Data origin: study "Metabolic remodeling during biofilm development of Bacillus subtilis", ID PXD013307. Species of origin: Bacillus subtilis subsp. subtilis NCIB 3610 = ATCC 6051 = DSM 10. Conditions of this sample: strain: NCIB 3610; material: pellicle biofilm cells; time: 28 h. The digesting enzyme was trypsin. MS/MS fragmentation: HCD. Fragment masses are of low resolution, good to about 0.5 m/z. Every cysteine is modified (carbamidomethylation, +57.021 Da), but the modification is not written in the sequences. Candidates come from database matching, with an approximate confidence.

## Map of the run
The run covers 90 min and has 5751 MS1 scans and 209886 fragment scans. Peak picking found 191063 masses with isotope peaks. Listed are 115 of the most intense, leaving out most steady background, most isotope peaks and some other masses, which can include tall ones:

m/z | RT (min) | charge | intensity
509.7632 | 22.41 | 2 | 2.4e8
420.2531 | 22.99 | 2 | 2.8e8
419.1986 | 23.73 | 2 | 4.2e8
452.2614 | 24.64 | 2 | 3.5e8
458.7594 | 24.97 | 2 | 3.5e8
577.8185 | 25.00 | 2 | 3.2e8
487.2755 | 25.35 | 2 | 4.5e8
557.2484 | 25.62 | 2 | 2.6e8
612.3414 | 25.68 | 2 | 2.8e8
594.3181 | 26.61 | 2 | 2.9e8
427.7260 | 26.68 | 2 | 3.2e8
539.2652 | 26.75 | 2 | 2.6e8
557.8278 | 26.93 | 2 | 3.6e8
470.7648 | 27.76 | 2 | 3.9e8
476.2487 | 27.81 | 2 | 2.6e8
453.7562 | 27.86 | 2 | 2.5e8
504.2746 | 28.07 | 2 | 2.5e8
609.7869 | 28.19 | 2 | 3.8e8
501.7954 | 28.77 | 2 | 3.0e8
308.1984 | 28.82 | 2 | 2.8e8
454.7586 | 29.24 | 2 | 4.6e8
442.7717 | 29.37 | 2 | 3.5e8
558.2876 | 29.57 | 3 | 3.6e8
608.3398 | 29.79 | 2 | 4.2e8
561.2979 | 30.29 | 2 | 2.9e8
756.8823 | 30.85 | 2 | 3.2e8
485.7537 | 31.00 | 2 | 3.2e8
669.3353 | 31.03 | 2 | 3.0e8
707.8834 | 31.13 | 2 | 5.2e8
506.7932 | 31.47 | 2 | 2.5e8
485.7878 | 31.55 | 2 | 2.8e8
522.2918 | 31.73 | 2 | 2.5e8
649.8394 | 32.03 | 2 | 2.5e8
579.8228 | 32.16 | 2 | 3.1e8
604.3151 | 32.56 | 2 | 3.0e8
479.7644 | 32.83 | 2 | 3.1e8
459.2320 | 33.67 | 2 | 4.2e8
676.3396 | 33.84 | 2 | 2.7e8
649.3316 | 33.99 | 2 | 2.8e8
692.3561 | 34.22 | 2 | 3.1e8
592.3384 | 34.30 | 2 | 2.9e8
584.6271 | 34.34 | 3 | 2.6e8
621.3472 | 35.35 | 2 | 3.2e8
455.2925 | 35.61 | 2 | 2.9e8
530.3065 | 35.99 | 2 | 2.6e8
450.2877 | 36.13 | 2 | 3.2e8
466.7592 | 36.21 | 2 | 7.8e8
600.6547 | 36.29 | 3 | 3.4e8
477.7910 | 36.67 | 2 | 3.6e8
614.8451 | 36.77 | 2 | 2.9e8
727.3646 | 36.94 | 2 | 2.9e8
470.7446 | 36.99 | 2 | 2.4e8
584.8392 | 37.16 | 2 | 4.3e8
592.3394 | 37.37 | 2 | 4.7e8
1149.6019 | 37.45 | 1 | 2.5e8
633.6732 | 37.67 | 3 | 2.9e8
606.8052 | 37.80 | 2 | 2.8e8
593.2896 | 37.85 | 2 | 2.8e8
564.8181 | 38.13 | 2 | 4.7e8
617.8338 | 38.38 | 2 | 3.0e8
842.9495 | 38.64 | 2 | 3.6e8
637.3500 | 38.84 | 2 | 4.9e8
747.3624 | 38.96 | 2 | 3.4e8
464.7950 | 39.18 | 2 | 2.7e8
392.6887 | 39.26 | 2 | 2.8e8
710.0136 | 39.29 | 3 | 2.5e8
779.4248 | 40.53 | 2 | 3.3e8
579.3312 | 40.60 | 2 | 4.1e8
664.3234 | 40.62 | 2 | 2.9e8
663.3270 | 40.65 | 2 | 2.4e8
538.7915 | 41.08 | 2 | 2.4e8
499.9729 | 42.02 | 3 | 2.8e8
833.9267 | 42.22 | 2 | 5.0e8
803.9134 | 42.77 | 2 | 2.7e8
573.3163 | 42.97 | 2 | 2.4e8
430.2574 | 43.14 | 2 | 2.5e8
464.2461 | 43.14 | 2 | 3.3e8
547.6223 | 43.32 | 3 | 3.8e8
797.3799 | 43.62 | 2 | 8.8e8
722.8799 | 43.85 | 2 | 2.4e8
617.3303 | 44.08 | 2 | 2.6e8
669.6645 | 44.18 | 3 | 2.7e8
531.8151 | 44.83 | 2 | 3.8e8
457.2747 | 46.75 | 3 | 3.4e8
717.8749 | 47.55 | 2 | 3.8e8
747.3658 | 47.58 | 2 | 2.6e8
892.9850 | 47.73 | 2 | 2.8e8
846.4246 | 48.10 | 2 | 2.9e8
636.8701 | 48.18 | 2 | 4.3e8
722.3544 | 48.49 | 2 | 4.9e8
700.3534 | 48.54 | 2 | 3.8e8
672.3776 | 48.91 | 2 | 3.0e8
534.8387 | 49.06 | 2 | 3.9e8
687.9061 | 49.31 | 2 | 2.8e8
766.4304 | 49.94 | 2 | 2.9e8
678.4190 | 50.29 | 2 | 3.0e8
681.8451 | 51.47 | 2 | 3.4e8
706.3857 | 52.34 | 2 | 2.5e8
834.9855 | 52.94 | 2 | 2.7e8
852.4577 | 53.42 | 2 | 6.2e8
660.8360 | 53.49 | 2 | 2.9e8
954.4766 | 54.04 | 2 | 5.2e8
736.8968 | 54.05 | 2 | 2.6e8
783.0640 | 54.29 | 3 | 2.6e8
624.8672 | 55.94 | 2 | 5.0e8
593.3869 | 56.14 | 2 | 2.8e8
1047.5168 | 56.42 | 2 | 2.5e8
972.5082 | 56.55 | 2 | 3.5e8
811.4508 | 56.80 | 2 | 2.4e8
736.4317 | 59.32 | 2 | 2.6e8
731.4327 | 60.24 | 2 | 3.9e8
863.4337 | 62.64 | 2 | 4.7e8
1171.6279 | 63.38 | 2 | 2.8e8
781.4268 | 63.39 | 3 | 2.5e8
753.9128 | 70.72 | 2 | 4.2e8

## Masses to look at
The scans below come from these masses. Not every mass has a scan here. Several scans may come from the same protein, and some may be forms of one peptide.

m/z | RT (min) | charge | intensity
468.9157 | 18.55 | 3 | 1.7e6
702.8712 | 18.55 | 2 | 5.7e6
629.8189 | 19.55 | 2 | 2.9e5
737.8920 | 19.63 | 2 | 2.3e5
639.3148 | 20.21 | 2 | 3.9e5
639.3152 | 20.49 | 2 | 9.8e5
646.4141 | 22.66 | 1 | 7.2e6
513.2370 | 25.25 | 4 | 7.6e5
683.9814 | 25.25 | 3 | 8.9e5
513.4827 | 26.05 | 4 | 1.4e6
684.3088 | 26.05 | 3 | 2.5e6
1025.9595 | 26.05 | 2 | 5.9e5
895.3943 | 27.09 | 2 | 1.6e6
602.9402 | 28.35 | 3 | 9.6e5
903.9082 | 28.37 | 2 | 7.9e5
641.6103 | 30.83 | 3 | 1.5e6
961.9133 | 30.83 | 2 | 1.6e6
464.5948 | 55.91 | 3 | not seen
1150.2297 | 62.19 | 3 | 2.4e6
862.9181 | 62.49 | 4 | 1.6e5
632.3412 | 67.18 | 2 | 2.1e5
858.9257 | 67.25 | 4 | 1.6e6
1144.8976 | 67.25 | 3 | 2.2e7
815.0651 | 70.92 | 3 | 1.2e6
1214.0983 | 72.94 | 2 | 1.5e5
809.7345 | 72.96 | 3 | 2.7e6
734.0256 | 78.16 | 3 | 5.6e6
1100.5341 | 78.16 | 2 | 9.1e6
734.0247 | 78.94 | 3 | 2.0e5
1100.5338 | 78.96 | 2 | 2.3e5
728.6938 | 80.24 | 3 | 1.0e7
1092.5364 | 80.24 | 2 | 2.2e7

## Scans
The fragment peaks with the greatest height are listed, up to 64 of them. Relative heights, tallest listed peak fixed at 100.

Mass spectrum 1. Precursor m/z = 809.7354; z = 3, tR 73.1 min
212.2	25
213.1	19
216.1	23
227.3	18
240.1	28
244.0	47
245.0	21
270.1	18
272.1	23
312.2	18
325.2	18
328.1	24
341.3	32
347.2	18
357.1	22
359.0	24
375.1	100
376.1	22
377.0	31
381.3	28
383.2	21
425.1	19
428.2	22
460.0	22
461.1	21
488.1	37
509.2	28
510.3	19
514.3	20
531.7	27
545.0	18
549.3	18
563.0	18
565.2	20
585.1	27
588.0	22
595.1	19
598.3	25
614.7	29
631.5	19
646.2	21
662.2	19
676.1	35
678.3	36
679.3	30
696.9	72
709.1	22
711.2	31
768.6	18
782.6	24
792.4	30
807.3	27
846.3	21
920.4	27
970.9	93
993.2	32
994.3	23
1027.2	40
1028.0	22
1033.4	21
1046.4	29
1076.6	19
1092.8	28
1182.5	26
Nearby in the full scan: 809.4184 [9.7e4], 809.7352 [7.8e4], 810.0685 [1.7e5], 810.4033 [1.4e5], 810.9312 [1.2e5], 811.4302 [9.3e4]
Assignment: MGWLGDFNDPINFLELFRDK
Confidence: strong, 90%
Other possibilities: nothing close
Interpreted peaks: y2-H2O 244.0, a3 347.2, b3-H2O 357.1, b3 375.1, b3+i 376.1, b4 488.1, y4 565.2, b11-H2O^2 614.7, y5 678.3, y11^2 696.9, y6 807.3, y7 920.4, y16^2 970.9, y17^2 1027.2

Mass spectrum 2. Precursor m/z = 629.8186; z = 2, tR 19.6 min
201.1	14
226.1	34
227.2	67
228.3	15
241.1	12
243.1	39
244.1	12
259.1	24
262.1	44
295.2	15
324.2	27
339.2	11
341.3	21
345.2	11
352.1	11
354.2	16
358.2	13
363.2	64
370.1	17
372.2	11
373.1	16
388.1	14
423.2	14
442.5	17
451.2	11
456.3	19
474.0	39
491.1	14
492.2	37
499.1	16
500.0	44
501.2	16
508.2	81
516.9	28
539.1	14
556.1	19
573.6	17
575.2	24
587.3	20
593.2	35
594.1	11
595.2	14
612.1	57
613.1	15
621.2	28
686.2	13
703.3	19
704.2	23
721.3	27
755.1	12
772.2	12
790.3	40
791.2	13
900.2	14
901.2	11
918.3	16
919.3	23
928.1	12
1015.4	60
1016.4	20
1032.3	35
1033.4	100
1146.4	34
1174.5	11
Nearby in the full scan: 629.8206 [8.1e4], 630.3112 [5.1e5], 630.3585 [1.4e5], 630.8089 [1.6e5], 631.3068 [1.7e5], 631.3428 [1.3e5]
Assignment: no peptide assigned

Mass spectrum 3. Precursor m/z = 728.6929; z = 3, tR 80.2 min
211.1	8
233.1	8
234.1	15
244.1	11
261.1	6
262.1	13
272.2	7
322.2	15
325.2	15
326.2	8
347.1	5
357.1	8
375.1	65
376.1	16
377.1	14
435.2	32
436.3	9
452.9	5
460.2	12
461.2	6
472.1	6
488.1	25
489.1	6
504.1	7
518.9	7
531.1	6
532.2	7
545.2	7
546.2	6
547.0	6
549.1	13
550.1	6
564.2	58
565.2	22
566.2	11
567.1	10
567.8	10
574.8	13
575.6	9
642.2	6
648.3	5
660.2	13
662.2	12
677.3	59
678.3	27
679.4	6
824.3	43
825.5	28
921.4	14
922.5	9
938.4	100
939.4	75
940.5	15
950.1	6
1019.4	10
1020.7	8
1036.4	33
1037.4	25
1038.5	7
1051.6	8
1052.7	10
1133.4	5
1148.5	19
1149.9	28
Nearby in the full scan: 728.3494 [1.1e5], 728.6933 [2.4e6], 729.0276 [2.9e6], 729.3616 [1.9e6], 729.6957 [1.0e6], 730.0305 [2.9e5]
Against scan 1, this peptide measures about 243.13 Da lighter. Recurring here: scan 1's b3 and b4. Moved by the same mass: that scan's y4 to 322.2 (y2 here), y5 to 435.2 (y3 here), y6 to 564.2 (y4 here), y7 to 677.3 (y5 here).
Assignment: MGWLGDFNDPINFLELFR
Confidence: very strong, 99%
Other possibilities: nothing close
Interpreted peaks: y2 322.2, a3 347.1, b3-H2O 357.1, b3 375.1, b3+i 376.1, y3 435.2, y3+i 436.3, b4 488.1, b4+i 489.1, b9^2 518.9, b5 545.2, y4 564.2, y4+i 565.2, y9^2 574.8, b6-H2O 642.2, b6 660.2, y5 677.3, y5+i 678.3, y6 824.3, b8 or y7-NH3 921.4, y7 938.4, y7+i 939.4, b9 1036.4, b9+i 1037.4, y8 1051.6, b10 1133.4, y9 1148.5

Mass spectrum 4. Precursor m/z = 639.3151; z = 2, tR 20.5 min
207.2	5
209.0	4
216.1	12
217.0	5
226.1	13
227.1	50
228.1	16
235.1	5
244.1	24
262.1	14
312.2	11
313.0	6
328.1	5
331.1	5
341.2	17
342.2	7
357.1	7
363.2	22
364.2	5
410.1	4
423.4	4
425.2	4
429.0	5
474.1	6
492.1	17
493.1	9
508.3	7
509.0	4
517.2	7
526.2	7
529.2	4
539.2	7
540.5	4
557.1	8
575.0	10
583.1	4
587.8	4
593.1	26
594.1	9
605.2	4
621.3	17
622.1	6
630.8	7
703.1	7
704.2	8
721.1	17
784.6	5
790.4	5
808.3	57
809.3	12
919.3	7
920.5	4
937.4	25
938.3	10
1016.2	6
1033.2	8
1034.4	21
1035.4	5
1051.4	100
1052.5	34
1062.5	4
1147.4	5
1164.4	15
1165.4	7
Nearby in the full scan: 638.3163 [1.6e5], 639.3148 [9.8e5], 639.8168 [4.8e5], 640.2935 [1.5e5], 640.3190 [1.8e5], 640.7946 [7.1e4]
Assignment: LLNQ[+0.9840]SQTETDK
Confidence: strong, 85%
Other possibilities: LLN[+0.9840]QSQTETDK (very weak, 10%)
Too few site-determining ions to place the modification firmly.
Interpreted peaks under the best match: b2-H2O 209.0, b2 227.1, y2-H2O 244.1, y2 262.1, b3 341.2, y3 363.2, y3+i 364.2, y4-H2O 474.1, y4 492.1, y9^2 526.2, b5-H2O 539.2, b5 557.1, y5 593.1, y5+i 594.1, y6-NH3 704.2, y7 808.3, y7+i 809.3, y8-H2O 919.3, y8-H2O+i 920.5, y8 937.4, y8+i 938.3, y9-NH3 1034.4, y9-NH3+i 1035.4, y9 1051.4, y9+i 1052.5, y10-NH3 1147.4, y10 1164.4, y10+i 1165.4

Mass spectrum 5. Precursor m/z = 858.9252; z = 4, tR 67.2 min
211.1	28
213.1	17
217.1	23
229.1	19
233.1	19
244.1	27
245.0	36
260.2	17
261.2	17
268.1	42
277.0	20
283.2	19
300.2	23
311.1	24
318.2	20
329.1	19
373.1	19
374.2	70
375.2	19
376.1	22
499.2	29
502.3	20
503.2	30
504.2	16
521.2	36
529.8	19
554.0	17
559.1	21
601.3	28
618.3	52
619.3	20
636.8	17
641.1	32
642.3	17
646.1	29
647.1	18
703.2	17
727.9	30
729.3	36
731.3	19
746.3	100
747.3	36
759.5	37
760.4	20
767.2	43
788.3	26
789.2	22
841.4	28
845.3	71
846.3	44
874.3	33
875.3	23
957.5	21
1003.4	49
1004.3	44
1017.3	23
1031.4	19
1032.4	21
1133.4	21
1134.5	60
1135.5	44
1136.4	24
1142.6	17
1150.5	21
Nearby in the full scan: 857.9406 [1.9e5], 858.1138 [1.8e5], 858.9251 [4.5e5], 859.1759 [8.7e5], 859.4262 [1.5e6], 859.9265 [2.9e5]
Assignment: KAEGIFIDEMPVAPIYFYTDTWVQDENLK
Confidence: very strong, 99%
Other possibilities: nothing close
Interpreted peaks: y2 260.2, b3-H2O 311.1, b3 329.1, y3 374.2, y3+i 375.2, b5 499.2, b9^2 502.3, y4 503.2, y5-NH3 601.3, y5 618.3, y5+i 619.3, b6 646.1, y6 746.3, y6+i 747.3, b7 759.5, b7+i 760.4, y7 845.3, y7+i 846.3, b8 874.3, b8+i 875.3, b9 1003.4, y8 1031.4, b10 1134.5, b10+i 1135.5

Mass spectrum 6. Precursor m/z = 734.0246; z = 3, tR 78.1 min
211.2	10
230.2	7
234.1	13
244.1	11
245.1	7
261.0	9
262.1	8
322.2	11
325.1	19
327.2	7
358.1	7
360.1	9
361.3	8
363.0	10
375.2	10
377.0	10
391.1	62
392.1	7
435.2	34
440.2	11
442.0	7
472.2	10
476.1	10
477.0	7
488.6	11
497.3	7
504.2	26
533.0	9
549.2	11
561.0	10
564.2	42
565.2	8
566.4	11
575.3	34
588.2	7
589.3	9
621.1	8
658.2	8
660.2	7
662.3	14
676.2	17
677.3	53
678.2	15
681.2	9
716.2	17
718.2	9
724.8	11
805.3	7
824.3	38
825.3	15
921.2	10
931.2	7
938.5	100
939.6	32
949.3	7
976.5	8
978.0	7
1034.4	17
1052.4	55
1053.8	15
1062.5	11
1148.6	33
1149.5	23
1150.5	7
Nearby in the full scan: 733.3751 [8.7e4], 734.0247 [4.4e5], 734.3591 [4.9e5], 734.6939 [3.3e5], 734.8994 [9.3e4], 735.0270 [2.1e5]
Relative to scan 3, the neutral mass is about 16.00 Da heavier. Shared peaks include scan 3's y2, y3, y4, y5, y6, y7 and y9. Shifted by that mass: scan 3's b3 to 391.1, b4 to 504.2, b6 to 676.2, b9 to 1052.4.
Assignment: M[+15.9949]GWLGDFNDPINFLELFR
Confidence: very strong, 99%
Other possibilities: nothing close
Interpreted peaks: y2 322.2, b3 391.1, b3+i 392.1, y3 435.2, b4 504.2, y4 564.2, y4+i 565.2, b10^2 or y9^2 575.3, b6-H2O 658.2, y5-NH3 660.2, b6 676.2, y5 677.3, y5+i 678.2, b7-H2O 805.3, y6 824.3, y6+i 825.3, y7 938.5, y7+i 939.6, y8-NH3 or b9-H2O 1034.4, b9 1052.4, y9 1148.6

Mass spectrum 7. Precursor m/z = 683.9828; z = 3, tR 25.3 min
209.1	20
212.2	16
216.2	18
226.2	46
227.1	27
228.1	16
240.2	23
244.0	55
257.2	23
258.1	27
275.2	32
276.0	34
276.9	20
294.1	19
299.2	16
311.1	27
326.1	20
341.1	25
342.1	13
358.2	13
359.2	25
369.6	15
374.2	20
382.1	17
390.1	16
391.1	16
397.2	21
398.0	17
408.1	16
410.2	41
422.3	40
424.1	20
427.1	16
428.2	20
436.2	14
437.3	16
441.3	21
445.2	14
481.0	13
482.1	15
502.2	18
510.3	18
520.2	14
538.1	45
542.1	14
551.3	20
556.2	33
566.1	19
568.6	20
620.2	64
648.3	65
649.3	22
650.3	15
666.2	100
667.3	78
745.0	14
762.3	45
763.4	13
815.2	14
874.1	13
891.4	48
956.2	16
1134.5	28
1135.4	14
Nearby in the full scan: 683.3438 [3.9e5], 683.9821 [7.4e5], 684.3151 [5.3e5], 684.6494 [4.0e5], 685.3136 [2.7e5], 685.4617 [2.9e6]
Assignment: DKNGGNNDTGWENPEFKK
Confidence: very strong, 99%
Other possibilities: nothing close
Interpreted peaks: b2-H2O 226.2, b2 244.0, y2-H2O 257.2, y2-NH3 258.1, y2 275.2, y4^2 276.0, b3-NH3 341.1, b3 358.2, b8^2 408.1, y3 422.3, y4 551.3, y5 648.3, y5+i 649.3, y6 762.3, y6+i 763.4, b8 815.2, y7 891.4, y9 1134.5, y9+i 1135.4

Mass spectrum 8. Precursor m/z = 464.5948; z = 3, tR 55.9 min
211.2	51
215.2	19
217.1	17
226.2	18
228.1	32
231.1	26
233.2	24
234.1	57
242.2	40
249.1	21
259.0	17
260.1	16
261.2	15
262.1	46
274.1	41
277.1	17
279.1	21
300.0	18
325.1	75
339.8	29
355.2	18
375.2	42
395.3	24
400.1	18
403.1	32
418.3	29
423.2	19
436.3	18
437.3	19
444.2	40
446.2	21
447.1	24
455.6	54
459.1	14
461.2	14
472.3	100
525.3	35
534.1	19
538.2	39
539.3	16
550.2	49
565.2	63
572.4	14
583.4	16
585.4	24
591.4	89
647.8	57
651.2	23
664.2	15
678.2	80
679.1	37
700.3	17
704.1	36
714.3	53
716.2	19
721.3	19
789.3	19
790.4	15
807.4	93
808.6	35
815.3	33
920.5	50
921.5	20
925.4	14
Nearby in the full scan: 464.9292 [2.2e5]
Relative to scan 1, the neutral mass is about 1035.42 Da lighter. The peaks in common include that scan's y4, y5, y6 and y7.
Assignment: PINFLELFRDK
Confidence: very strong, 99%
Other possibilities: nothing close
Interpreted peaks: b2 211.2, y2 262.1, b3 325.1, y5^2 339.8, y6-H2O^2 395.3, y3 418.3, y7^2 461.2, b4 472.3, y8^2 534.1, y4 565.2, b5 585.4, y9^2 591.4, y10^2 647.8, y5 678.2, y5+i 679.1, b6 714.3, y6 807.4, y7 920.5, y7+i 921.5

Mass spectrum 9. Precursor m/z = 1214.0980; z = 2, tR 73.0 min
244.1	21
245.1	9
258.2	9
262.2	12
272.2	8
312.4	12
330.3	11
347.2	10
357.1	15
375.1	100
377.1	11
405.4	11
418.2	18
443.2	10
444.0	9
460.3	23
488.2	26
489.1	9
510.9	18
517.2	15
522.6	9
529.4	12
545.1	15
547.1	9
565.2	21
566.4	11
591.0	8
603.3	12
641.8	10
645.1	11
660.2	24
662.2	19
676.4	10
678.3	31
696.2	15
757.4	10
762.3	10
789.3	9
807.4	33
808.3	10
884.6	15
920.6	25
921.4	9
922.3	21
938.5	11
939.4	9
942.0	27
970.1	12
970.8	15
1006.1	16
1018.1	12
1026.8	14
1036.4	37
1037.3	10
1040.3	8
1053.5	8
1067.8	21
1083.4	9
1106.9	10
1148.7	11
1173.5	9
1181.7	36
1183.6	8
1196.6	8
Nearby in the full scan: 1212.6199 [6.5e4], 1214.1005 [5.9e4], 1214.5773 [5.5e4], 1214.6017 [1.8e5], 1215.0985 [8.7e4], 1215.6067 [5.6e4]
Same neutral mass as scan 1, at another charge and at about the same time. Shared peaks include that scan's b3, b4, y4, y5 and y7.
Assignment: MGWLGDFNDPINFLELFRDK
Confidence: very strong, 99%
Other possibilities: nothing close
Interpreted peaks: y2-H2O 244.1, y2 262.2, a3 347.2, b3-H2O 357.1, b3 375.1, y3 418.2, a4 460.3, b4 488.2, b4+i 489.1, a5 517.2, b5 545.1, y4 565.2, b6 660.2, y5 678.3, b7-H2O 789.3, y6 or b7 807.4, y14^2 884.6, y7 920.6, y15^2 942.0, b9 1036.4, b9+i 1037.3, y8 1067.8, y19^2 1148.7, y9 1181.7

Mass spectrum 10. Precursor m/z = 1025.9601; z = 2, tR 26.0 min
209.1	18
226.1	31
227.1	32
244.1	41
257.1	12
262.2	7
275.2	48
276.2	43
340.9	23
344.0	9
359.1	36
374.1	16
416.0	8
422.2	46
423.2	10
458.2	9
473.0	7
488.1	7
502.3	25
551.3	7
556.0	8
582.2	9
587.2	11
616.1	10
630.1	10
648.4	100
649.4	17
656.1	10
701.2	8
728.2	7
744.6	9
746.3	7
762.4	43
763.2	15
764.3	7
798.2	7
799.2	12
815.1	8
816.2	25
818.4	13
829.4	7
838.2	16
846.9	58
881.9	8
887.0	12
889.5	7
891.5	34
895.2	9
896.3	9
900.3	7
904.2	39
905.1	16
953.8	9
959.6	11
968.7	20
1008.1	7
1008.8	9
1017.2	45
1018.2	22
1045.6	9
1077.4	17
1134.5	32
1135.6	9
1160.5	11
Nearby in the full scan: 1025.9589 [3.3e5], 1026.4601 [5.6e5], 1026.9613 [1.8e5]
Assignment: DKDGGNNDTGWENPEFKK
Confidence: very strong, 99%
Other possibilities: nothing close
Interpreted peaks: b2-H2O 226.1, b2-NH3 227.1, b2 244.1, y2-H2O 257.1, y2 275.2, b3 359.1, y3 422.2, y3+i 423.2, y4 551.3, b6 587.2, y5 648.4, y5+i 649.4, b7 701.2, y6 762.4, y6+i 763.2, b8-H2O 798.2, b8-NH3 799.2, b8 816.2, y14^2 818.4, y15^2 846.9, y7 891.5, b9-NH3 900.3, y16^2 904.2, y17-H2O^2 959.6, y17^2 968.7, prec-H2O^2 1017.2, y8 1077.4, y9 1134.5, y9+i 1135.6, b11 1160.5

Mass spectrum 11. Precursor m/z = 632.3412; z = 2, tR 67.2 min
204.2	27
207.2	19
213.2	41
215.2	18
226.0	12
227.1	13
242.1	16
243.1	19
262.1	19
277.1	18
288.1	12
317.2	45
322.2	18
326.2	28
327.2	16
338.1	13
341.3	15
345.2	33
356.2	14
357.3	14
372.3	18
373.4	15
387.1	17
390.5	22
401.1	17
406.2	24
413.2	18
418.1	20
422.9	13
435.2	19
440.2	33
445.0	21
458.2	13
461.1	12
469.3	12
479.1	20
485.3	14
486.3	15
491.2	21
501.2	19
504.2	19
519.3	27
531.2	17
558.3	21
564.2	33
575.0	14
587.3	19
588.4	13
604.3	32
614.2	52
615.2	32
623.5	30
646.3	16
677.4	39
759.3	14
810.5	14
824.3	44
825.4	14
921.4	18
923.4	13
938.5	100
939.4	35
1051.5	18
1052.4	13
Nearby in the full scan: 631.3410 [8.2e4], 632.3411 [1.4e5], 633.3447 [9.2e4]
Relative to scan 3, the neutral mass is about 920.39 Da lighter. Recurring here: that scan's y2, y3, y4, y5, y6, y7, y8 and y9^2. Moved by the same mass: scan 3's b10 to 213.2 (b2 here).
Assignment: DPINFLELFR
Confidence: very strong, 99%
Other possibilities: nothing close
Interpreted peaks: b2 213.2, y2 322.2, b3 326.2, y3 435.2, b4 440.2, y4 564.2, y9^2 575.0, b5 587.3, prec-H2O^2 623.5, y5 677.4, y6 824.3, y6+i 825.4, y7-NH3 921.4, y7 938.5, y7+i 939.4, y8 1051.5, y8+i 1052.4

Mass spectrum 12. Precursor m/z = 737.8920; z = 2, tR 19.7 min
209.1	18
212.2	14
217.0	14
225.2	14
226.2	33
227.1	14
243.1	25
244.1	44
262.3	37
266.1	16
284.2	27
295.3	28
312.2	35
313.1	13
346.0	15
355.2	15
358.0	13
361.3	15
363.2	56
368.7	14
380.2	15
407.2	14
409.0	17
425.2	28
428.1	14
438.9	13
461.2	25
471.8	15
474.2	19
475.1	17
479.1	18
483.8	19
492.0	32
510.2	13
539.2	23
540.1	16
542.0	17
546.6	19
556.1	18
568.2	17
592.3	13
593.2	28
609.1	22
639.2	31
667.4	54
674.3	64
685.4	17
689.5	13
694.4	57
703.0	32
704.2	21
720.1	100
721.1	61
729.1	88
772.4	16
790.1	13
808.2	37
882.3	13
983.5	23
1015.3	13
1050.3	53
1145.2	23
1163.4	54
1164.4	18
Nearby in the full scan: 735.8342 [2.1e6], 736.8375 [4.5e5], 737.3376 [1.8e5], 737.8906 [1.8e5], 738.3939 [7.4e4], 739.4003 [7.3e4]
Against scan 4, this peptide measures about 197.15 Da heavier. The peaks in common include scan 4's y2, y3, y4, y5 and y7.
Assignment: K[+70.0419]LLNQSQTETDK
Confidence: strong, 90%
Other possibilities: nothing close
Interpreted peaks: y2 262.3, a2 284.2, b2-NH3 295.3, b2 312.2, y3-NH3 346.0, y6^2 361.3, y3 363.2, b3-H2O 407.2, b3 425.2, y4-H2O 474.2, y4 492.0, b4 539.2, y5 593.2, b5 667.4, y6-NH3 704.2, prec-H2O^2 729.1, y7 808.2, b7 882.3, b8 983.5, y9 1050.3, y10 1163.4, y10+i 1164.4

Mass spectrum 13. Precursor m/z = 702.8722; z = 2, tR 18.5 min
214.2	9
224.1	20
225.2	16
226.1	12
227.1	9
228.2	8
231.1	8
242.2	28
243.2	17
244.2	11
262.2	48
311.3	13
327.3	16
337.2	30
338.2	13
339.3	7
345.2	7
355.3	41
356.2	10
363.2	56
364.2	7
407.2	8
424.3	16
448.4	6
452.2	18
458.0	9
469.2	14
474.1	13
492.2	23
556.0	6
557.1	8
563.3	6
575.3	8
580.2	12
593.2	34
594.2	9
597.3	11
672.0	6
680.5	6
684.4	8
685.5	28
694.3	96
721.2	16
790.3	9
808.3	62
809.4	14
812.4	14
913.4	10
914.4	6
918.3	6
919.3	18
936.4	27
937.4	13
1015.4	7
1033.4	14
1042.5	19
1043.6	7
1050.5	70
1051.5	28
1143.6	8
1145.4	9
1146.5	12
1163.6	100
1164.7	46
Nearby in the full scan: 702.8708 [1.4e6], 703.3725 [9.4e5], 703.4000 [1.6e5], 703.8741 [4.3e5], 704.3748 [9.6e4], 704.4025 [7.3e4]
Against scan 12, this peptide measures about 70.04 Da lighter. The peaks in common include that scan's y2, y3, y4, y5, y7, y9 and y10. Shifted by that mass: scan 12's b2 to 242.2, b3 to 355.3, b4 to 469.2, b5 to 597.3, b7 to 812.4.
Assignment: KLLNQSQTETDK
Confidence: very strong, 99%
Other possibilities: nothing close
Interpreted peaks: a2 214.2, b2-H2O 224.1, b2 242.2, y2 262.2, a3 327.3, b3-H2O 337.2, y3-H2O 345.2, b3 355.3, b3+i 356.2, y3 363.2, y3+i 364.2, b4-NH3 452.2, b4 469.2, y4 492.2, y5-H2O 575.3, b5-NH3 580.2, y5 593.2, y5+i 594.2, b5 597.3, b6 684.4, prec-H2O^2 694.3, y6 721.2, y7 808.3, y7+i 809.4, b7 812.4, b8 913.4, b8+i 914.4, y8-H2O 918.3, y8 936.4, y8+i 937.4, b9 1042.5, b9+i 1043.6, y9 1050.5, y9+i 1051.5, b10 1143.6, y10 1163.6, y10+i 1164.7

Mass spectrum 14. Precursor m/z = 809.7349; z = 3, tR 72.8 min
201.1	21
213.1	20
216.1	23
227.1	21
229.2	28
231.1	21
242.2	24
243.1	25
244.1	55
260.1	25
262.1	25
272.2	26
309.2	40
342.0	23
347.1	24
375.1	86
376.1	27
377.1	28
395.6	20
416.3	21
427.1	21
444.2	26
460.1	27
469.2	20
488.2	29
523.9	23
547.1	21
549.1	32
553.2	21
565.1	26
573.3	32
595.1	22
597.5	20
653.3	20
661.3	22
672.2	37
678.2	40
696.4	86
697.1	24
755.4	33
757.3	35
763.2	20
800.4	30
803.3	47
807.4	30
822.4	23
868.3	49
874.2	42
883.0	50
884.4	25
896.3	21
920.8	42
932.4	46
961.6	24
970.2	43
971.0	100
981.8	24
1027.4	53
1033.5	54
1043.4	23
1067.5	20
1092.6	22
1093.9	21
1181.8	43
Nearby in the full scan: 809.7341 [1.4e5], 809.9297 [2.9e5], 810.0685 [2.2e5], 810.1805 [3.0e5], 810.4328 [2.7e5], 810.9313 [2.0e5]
The same neutral mass as scan 9, at another charge and at about the same time. Shared peaks include that scan's b3, b4, y2, y4, y5, y8, y9 and y14^2.
Assignment: MGWLGDFNDPINFLELFRDK
Confidence: very strong, 99%
Other possibilities: nothing close
Interpreted peaks: y2 262.1, a3 347.1, b3 375.1, b3+i 376.1, b4 488.2, y4 565.1, y5-NH3 661.3, y5 678.2, y11^2 696.4, y6 or b7 807.4, y14^2 884.4, b16^2 932.4, y16-H2O^2 961.6, y16^2 971.0, y17^2 1027.4, y8 1067.5, y9 1181.8

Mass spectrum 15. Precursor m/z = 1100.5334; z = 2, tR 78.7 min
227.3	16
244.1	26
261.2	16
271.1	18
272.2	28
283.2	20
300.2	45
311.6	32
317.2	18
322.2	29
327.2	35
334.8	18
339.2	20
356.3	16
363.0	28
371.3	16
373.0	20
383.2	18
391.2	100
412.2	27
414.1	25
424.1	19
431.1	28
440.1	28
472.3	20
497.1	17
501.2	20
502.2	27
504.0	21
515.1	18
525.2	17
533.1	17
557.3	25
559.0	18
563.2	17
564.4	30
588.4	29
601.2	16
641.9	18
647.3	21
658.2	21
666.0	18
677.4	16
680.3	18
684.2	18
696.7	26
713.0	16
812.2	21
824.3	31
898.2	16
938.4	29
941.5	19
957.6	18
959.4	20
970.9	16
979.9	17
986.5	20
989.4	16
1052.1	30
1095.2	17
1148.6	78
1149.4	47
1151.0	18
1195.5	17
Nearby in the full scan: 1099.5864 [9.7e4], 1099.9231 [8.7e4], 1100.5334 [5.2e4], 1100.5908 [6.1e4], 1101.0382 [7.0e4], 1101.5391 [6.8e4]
The same neutral mass as scan 6, at another charge. Recurring here: that scan's b4, b9, y2, y4, y5, y6, y7 and y9.
Assignment: M[+15.9949]GWLGDFNDPINFLELFR
Confidence: very strong, 99%
Other possibilities: nothing close
Interpreted peaks: y2 322.2, a3 363.0, b3-H2O 373.0, b3 391.2, b4 504.0, a5 533.1, y4 564.4, b6-H2O 658.2, y5 677.4, y6 824.3, y7 938.4, b9 1052.1, y9 1148.6

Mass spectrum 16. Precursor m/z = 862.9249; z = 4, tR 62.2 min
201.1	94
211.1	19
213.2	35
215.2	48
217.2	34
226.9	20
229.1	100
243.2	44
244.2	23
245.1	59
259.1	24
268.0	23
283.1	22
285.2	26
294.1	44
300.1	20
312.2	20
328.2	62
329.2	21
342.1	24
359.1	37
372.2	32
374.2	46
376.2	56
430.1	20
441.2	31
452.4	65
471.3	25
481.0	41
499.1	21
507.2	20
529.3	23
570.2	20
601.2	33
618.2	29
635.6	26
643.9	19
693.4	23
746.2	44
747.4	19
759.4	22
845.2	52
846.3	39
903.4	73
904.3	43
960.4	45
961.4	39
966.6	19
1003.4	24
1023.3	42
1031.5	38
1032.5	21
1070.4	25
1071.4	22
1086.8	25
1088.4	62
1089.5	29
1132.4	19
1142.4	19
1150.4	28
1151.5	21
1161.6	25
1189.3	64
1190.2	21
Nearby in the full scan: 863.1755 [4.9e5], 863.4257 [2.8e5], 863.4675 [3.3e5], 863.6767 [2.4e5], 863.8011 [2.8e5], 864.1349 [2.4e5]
Against scan 5, the neutral mass is about 16.00 Da heavier. The peaks in common include that scan's b5, b7, b9, y3, y5, y6, y7 and y8.
Assignment: KAEGIFIDEM[+15.9949]PVAPIYFYTDTWVQDENLK
Confidence: strong, 90%
Other possibilities: nothing close
Interpreted peaks: y3 374.2, a5 471.3, b5 499.1, y5 618.2, y6 746.2, y6+i 747.4, b7 759.4, y7 845.2, b9 1003.4, y8 1031.5, y8+i 1032.5, y9 1132.4

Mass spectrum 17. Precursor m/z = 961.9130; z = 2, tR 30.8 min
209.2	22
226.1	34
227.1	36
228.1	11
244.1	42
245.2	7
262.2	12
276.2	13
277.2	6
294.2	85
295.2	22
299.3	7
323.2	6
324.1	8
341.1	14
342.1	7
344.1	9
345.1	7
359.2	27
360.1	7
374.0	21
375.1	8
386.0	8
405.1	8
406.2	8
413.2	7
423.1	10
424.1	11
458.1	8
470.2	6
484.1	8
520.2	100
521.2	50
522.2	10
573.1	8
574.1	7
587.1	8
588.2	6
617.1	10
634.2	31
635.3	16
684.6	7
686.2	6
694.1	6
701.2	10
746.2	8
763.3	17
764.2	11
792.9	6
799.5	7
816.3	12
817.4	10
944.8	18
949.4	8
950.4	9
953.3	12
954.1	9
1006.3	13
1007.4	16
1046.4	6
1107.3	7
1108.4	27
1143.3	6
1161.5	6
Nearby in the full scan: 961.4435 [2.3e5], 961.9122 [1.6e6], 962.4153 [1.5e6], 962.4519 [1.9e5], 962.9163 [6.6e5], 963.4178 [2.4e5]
Against scan 10, the neutral mass is about 128.09 Da lighter. Shared peaks include that scan's b2, b3, b6, b7 and b8. Shifted by that mass: that scan's y3 to 294.2 (y2 here), y4 to 423.1 (y3 here), y5 to 520.2 (y4 here), y6 to 634.2 (y5 here), y7 to 763.3 (y6 here).
Assignment: DKDGGNNDTGWENPEFK
Confidence: very strong, 99%
Other possibilities: nothing close
Interpreted peaks: b2-H2O 226.1, b2-NH3 227.1, b2 244.1, y2-H2O 276.2, y2 294.2, b3-H2O 341.1, b3 359.2, b3+i 360.1, y3-H2O 405.1, y3-NH3 406.2, y3 423.1, y4 520.2, b6 587.1, y5 634.2, y5+i 635.3, b7 701.2, y6 763.3, b8 816.3, y7 949.4, y8 1006.3, y9 1107.3, b11-NH3 1143.3

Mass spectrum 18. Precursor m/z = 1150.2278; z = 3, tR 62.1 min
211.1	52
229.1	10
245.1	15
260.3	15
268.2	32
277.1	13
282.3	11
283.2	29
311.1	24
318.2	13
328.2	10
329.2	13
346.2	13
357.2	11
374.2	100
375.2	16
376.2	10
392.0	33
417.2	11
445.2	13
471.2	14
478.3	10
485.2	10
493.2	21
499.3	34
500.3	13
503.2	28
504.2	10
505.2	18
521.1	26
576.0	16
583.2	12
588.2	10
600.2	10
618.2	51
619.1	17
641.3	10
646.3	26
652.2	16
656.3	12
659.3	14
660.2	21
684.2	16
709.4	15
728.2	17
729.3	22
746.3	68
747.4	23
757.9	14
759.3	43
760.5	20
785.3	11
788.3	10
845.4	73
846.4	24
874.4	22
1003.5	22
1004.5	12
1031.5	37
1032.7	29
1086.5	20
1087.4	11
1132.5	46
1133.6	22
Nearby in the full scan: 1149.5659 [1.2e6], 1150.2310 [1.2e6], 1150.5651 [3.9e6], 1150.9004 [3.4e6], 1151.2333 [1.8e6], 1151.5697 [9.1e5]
Same neutral mass as scan 16, in a different charge state and at about the same time. Recurring here: scan 16's b7, b9, y3, y5, y6, y7, y8 and y9.
Assignment: KAEGIFIDEM[+15.9949]PVAPIYFYTDTWVQDENLK
Confidence: very strong, 99%
Other possibilities: nothing close
Interpreted peaks: y2 260.3, b3-H2O 311.1, b3 329.2, y3 374.2, y3+i 375.2, a5 471.2, y4-H2O 485.2, b5 499.3, b5+i 500.3, y4 503.2, y4+i 504.2, b10^2 576.0, y5 618.2, y5+i 619.1, b6 646.3, b13^2 709.4, y6-NH3 729.3, y6 746.3, y6+i 747.4, b14^2 757.9, b7 759.3, y7 845.4, y7+i 846.4, b8 874.4, b9 1003.5, b9+i 1004.5, y8 1031.5, y9 1132.5, y9+i 1133.6

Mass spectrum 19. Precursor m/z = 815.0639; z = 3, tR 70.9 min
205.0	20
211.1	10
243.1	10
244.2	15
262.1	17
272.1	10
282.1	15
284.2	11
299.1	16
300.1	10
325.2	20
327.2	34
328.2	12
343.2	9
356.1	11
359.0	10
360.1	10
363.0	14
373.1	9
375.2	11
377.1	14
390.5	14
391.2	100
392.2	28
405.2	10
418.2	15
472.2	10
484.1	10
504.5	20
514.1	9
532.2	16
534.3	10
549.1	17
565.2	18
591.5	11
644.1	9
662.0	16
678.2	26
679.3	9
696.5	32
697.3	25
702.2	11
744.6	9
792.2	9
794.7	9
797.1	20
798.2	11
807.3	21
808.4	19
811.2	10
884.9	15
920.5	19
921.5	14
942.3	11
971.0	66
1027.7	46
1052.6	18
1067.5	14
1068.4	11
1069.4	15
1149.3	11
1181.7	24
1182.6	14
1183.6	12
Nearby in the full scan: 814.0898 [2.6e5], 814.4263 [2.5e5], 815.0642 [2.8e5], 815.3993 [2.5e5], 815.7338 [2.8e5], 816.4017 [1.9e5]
Against scan 1, the neutral mass is about 15.99 Da heavier. Recurring here: scan 1's y4, y5, y6, y7, y11^2 and y16^2. Shifted by that mass: scan 1's b3 to 391.2.
Assignment: M[+15.9949]GWLGDFNDPINFLELFRDK
Confidence: very strong, 99%
Other possibilities: nothing close
Interpreted peaks: b2 205.0, y2 262.1, b3-H2O 373.1, b3 391.2, b3+i 392.2, y3 418.2, y4 565.2, y9^2 591.5, y5 678.2, y5+i 679.3, y11^2 696.5, y6 807.3, y13^2 811.2, y14^2 884.9, y7 920.5, y7+i 921.5, y15^2 942.3, y16^2 971.0, y8 1067.5, y8+i 1068.4, y9 1181.7, y9+i 1182.6

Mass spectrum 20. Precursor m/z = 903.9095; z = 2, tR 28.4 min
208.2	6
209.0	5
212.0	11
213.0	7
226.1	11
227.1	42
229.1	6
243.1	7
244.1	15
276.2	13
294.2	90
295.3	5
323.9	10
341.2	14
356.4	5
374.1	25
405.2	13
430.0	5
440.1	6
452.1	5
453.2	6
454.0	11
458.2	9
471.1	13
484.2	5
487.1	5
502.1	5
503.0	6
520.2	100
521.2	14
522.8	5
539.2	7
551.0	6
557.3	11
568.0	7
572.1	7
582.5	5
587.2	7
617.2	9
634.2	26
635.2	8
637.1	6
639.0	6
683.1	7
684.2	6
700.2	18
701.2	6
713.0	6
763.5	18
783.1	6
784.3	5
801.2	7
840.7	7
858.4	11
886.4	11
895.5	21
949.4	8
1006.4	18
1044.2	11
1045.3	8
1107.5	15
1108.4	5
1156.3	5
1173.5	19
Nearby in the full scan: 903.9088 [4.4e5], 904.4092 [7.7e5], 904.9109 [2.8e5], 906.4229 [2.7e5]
Assignment: KNGGNNDTGWENPEFK
Confidence: very strong, 99%
Other possibilities: nothing close
Interpreted peaks: b2-NH3 226.1, b2 243.1, y2-H2O 276.2, y2 294.2, y3-H2O 405.2, b5-H2O 453.2, b5-NH3 454.0, b5 471.1, y4-H2O 502.1, y4 520.2, y4+i 521.2, a6 557.3, y5-NH3 617.2, y5 634.2, y5+i 635.2, b7-NH3 683.1, b7 700.2, b7+i 701.2, y6 763.5, b8 801.2, b9 858.4, y7 949.4, y8 1006.4, b10 1044.2, b10+i 1045.3, y9 1107.5, y9+i 1108.4, b11-NH3 1156.3, b11 1173.5

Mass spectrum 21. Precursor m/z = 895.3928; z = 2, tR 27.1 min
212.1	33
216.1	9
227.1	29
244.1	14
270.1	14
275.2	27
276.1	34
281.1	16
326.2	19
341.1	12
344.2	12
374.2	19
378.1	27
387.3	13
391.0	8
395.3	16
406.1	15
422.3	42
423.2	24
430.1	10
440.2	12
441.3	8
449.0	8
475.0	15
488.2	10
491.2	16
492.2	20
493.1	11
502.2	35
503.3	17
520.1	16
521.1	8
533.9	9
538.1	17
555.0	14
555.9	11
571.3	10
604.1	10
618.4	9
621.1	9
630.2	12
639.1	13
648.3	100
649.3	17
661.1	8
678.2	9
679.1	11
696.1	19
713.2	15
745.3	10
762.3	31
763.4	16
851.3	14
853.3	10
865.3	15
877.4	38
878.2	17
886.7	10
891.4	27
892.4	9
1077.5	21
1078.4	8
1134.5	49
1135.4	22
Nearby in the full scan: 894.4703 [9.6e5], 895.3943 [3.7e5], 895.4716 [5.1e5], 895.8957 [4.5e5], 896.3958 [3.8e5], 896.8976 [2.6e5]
Relative to scan 10, the neutral mass is about 261.13 Da lighter. Recurring here: scan 10's y2, y3, y5, y6, y7, y8 and y9. Moved by the same mass: that scan's b6 to 326.2 (b4 here), b7 to 440.2 (b5 here), b8 to 555.0 (b6 here).
Assignment: D[-18.0106]GGNNDTGWENPEFKK
Confidence: moderate, 70%
Other possibilities: DGGNND[-18.0106]TGWENPEFKK (very weak, 10%); none of these (very weak, 20%)
Too few site-determining ions to place the modification firmly.
Interpreted peaks under the best match: b3 212.1, y2 275.2, b4 326.2, y3 422.3, b5 440.2, b6-NH3 538.1, b6 555.0, y10^2 618.4, b7-NH3 639.1, y5 648.3, y5+i 649.3, b8 713.2, y6 762.3, y6+i 763.4, y7 891.4, y7+i 892.4, y8 1077.5, y8+i 1078.4, y9 1134.5, y9+i 1135.4

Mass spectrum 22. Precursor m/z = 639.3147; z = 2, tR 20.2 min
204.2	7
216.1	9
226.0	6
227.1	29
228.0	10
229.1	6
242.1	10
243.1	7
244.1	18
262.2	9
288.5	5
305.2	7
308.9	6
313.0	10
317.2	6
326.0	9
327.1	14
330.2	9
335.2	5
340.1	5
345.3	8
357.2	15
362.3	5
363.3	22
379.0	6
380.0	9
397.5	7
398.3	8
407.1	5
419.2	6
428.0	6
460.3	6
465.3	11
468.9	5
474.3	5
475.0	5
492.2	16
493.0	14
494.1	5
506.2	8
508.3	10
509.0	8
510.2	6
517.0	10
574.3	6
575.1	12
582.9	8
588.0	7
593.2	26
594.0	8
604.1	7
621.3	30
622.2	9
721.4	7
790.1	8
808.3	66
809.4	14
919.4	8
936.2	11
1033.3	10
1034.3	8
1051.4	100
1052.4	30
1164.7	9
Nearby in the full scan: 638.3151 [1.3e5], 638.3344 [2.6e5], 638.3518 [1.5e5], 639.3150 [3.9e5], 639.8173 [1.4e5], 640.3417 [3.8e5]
The same precursor as scan 4 and at about the same time. A modification may sit on another residue here, which would move the fragments between the two sites. Recurring here: that scan's b2, y2, y4, y5, y7 and y9.
Assignment: LLN[+0.9840]QSQTETDK
Confidence: strong, 90%
Other possibilities: LLNQ[+0.9840]SQTETDK (very weak, 5%)
Too few site-determining ions to place the modification firmly.
Interpreted peaks under the best match: b2 227.1, y2-H2O 244.1, y2 262.2, y8^2 468.9, y4-H2O 474.3, y4 492.2, y10^2 582.9, y5 593.2, y5+i 594.0, y6 721.4, y7 808.3, y7+i 809.4, y8-NH3 919.4, y8 936.2, y9 1051.4, y9+i 1052.4

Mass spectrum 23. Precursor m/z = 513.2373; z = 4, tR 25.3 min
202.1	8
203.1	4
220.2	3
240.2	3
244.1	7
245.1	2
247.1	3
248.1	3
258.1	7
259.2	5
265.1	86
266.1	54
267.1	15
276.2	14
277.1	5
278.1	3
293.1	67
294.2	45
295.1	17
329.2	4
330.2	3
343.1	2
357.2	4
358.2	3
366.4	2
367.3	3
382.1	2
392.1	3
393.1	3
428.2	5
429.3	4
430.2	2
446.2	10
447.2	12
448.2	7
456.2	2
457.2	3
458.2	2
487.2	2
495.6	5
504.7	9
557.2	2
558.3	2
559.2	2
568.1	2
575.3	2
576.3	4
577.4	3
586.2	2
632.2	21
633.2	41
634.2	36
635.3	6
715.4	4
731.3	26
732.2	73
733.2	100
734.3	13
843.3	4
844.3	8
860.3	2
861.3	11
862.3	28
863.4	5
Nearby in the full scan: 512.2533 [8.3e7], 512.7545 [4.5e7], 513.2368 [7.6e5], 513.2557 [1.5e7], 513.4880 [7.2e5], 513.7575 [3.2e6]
Assignment: DKNGGNNDTGWENPEFKK
Confidence: strong, 95%
Other possibilities: nothing close
Interpreted peaks: b2 244.1, y4^2 276.2, y7^2 446.2, b6 586.2, y12^2 733.2

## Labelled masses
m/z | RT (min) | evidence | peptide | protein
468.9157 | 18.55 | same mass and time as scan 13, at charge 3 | KLLNQSQTETDK | oppA
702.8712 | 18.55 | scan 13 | KLLNQSQTETDK | oppA
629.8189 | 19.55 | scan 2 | unknown | -
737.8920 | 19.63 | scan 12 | K[+70.0419]LLNQSQTETDK | oppA
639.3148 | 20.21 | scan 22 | LLN[+0.9840]QSQTETDK (site uncertain) | oppA
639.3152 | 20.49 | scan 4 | LLNQ[+0.9840]SQTETDK (site uncertain) | oppA
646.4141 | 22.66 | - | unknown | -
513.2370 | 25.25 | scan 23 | DKNGGNNDTGWENPEFKK | oppA
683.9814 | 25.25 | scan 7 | DKNGGNNDTGWENPEFKK | oppA
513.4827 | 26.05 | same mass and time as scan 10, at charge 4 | DKDGGNNDTGWENPEFKK | oppA (or a close relative)
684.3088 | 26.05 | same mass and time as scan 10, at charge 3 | DKDGGNNDTGWENPEFKK | oppA (or a close relative)
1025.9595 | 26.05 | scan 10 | DKDGGNNDTGWENPEFKK | oppA (or a close relative)
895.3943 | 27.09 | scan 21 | D[-18.0106]GGNNDTGWENPEFKK (site uncertain) | oppA (or a close relative)
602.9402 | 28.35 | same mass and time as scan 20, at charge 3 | KNGGNNDTGWENPEFK | oppA
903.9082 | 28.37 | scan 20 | KNGGNNDTGWENPEFK | oppA
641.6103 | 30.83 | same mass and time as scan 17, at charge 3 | DKDGGNNDTGWENPEFK | oppA (or a close relative)
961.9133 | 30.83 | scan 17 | DKDGGNNDTGWENPEFK | oppA (or a close relative)
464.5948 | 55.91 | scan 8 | PINFLELFRDK | oppA
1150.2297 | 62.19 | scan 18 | KAEGIFIDEM[+15.9949]PVAPIYFYTDTWVQDENLK | oppA
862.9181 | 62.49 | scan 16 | KAEGIFIDEM[+15.9949]PVAPIYFYTDTWVQDENLK | oppA
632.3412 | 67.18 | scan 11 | DPINFLELFR | oppA
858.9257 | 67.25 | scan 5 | KAEGIFIDEMPVAPIYFYTDTWVQDENLK | oppA
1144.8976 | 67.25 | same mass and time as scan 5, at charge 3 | KAEGIFIDEMPVAPIYFYTDTWVQDENLK | oppA
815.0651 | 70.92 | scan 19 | M[+15.9949]GWLGDFNDPINFLELFRDK | oppA
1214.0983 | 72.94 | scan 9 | MGWLGDFNDPINFLELFRDK | oppA
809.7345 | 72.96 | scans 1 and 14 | MGWLGDFNDPINFLELFRDK | oppA
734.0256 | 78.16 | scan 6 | M[+15.9949]GWLGDFNDPINFLELFR | oppA
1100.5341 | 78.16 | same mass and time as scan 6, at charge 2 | M[+15.9949]GWLGDFNDPINFLELFR | oppA
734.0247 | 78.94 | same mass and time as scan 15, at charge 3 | M[+15.9949]GWLGDFNDPINFLELFR | oppA
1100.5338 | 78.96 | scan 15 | M[+15.9949]GWLGDFNDPINFLELFR | oppA
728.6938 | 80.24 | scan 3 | MGWLGDFNDPINFLELFR | oppA
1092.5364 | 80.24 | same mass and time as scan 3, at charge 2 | MGWLGDFNDPINFLELFR | oppA

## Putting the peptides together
- Scans 1, 3, 4, 5, 6, 7, 8, 9, 10, 11, 12, 13, 14, 15, 16, 17, 18, 19, 20, 21, 22 and 23: 12 peptides of Oligopeptide-binding protein OppA (oppA, P24141). These scans cover residues 444-490 and 499-527 of its 545 residues. 3 of the peptides could also come from a close relative.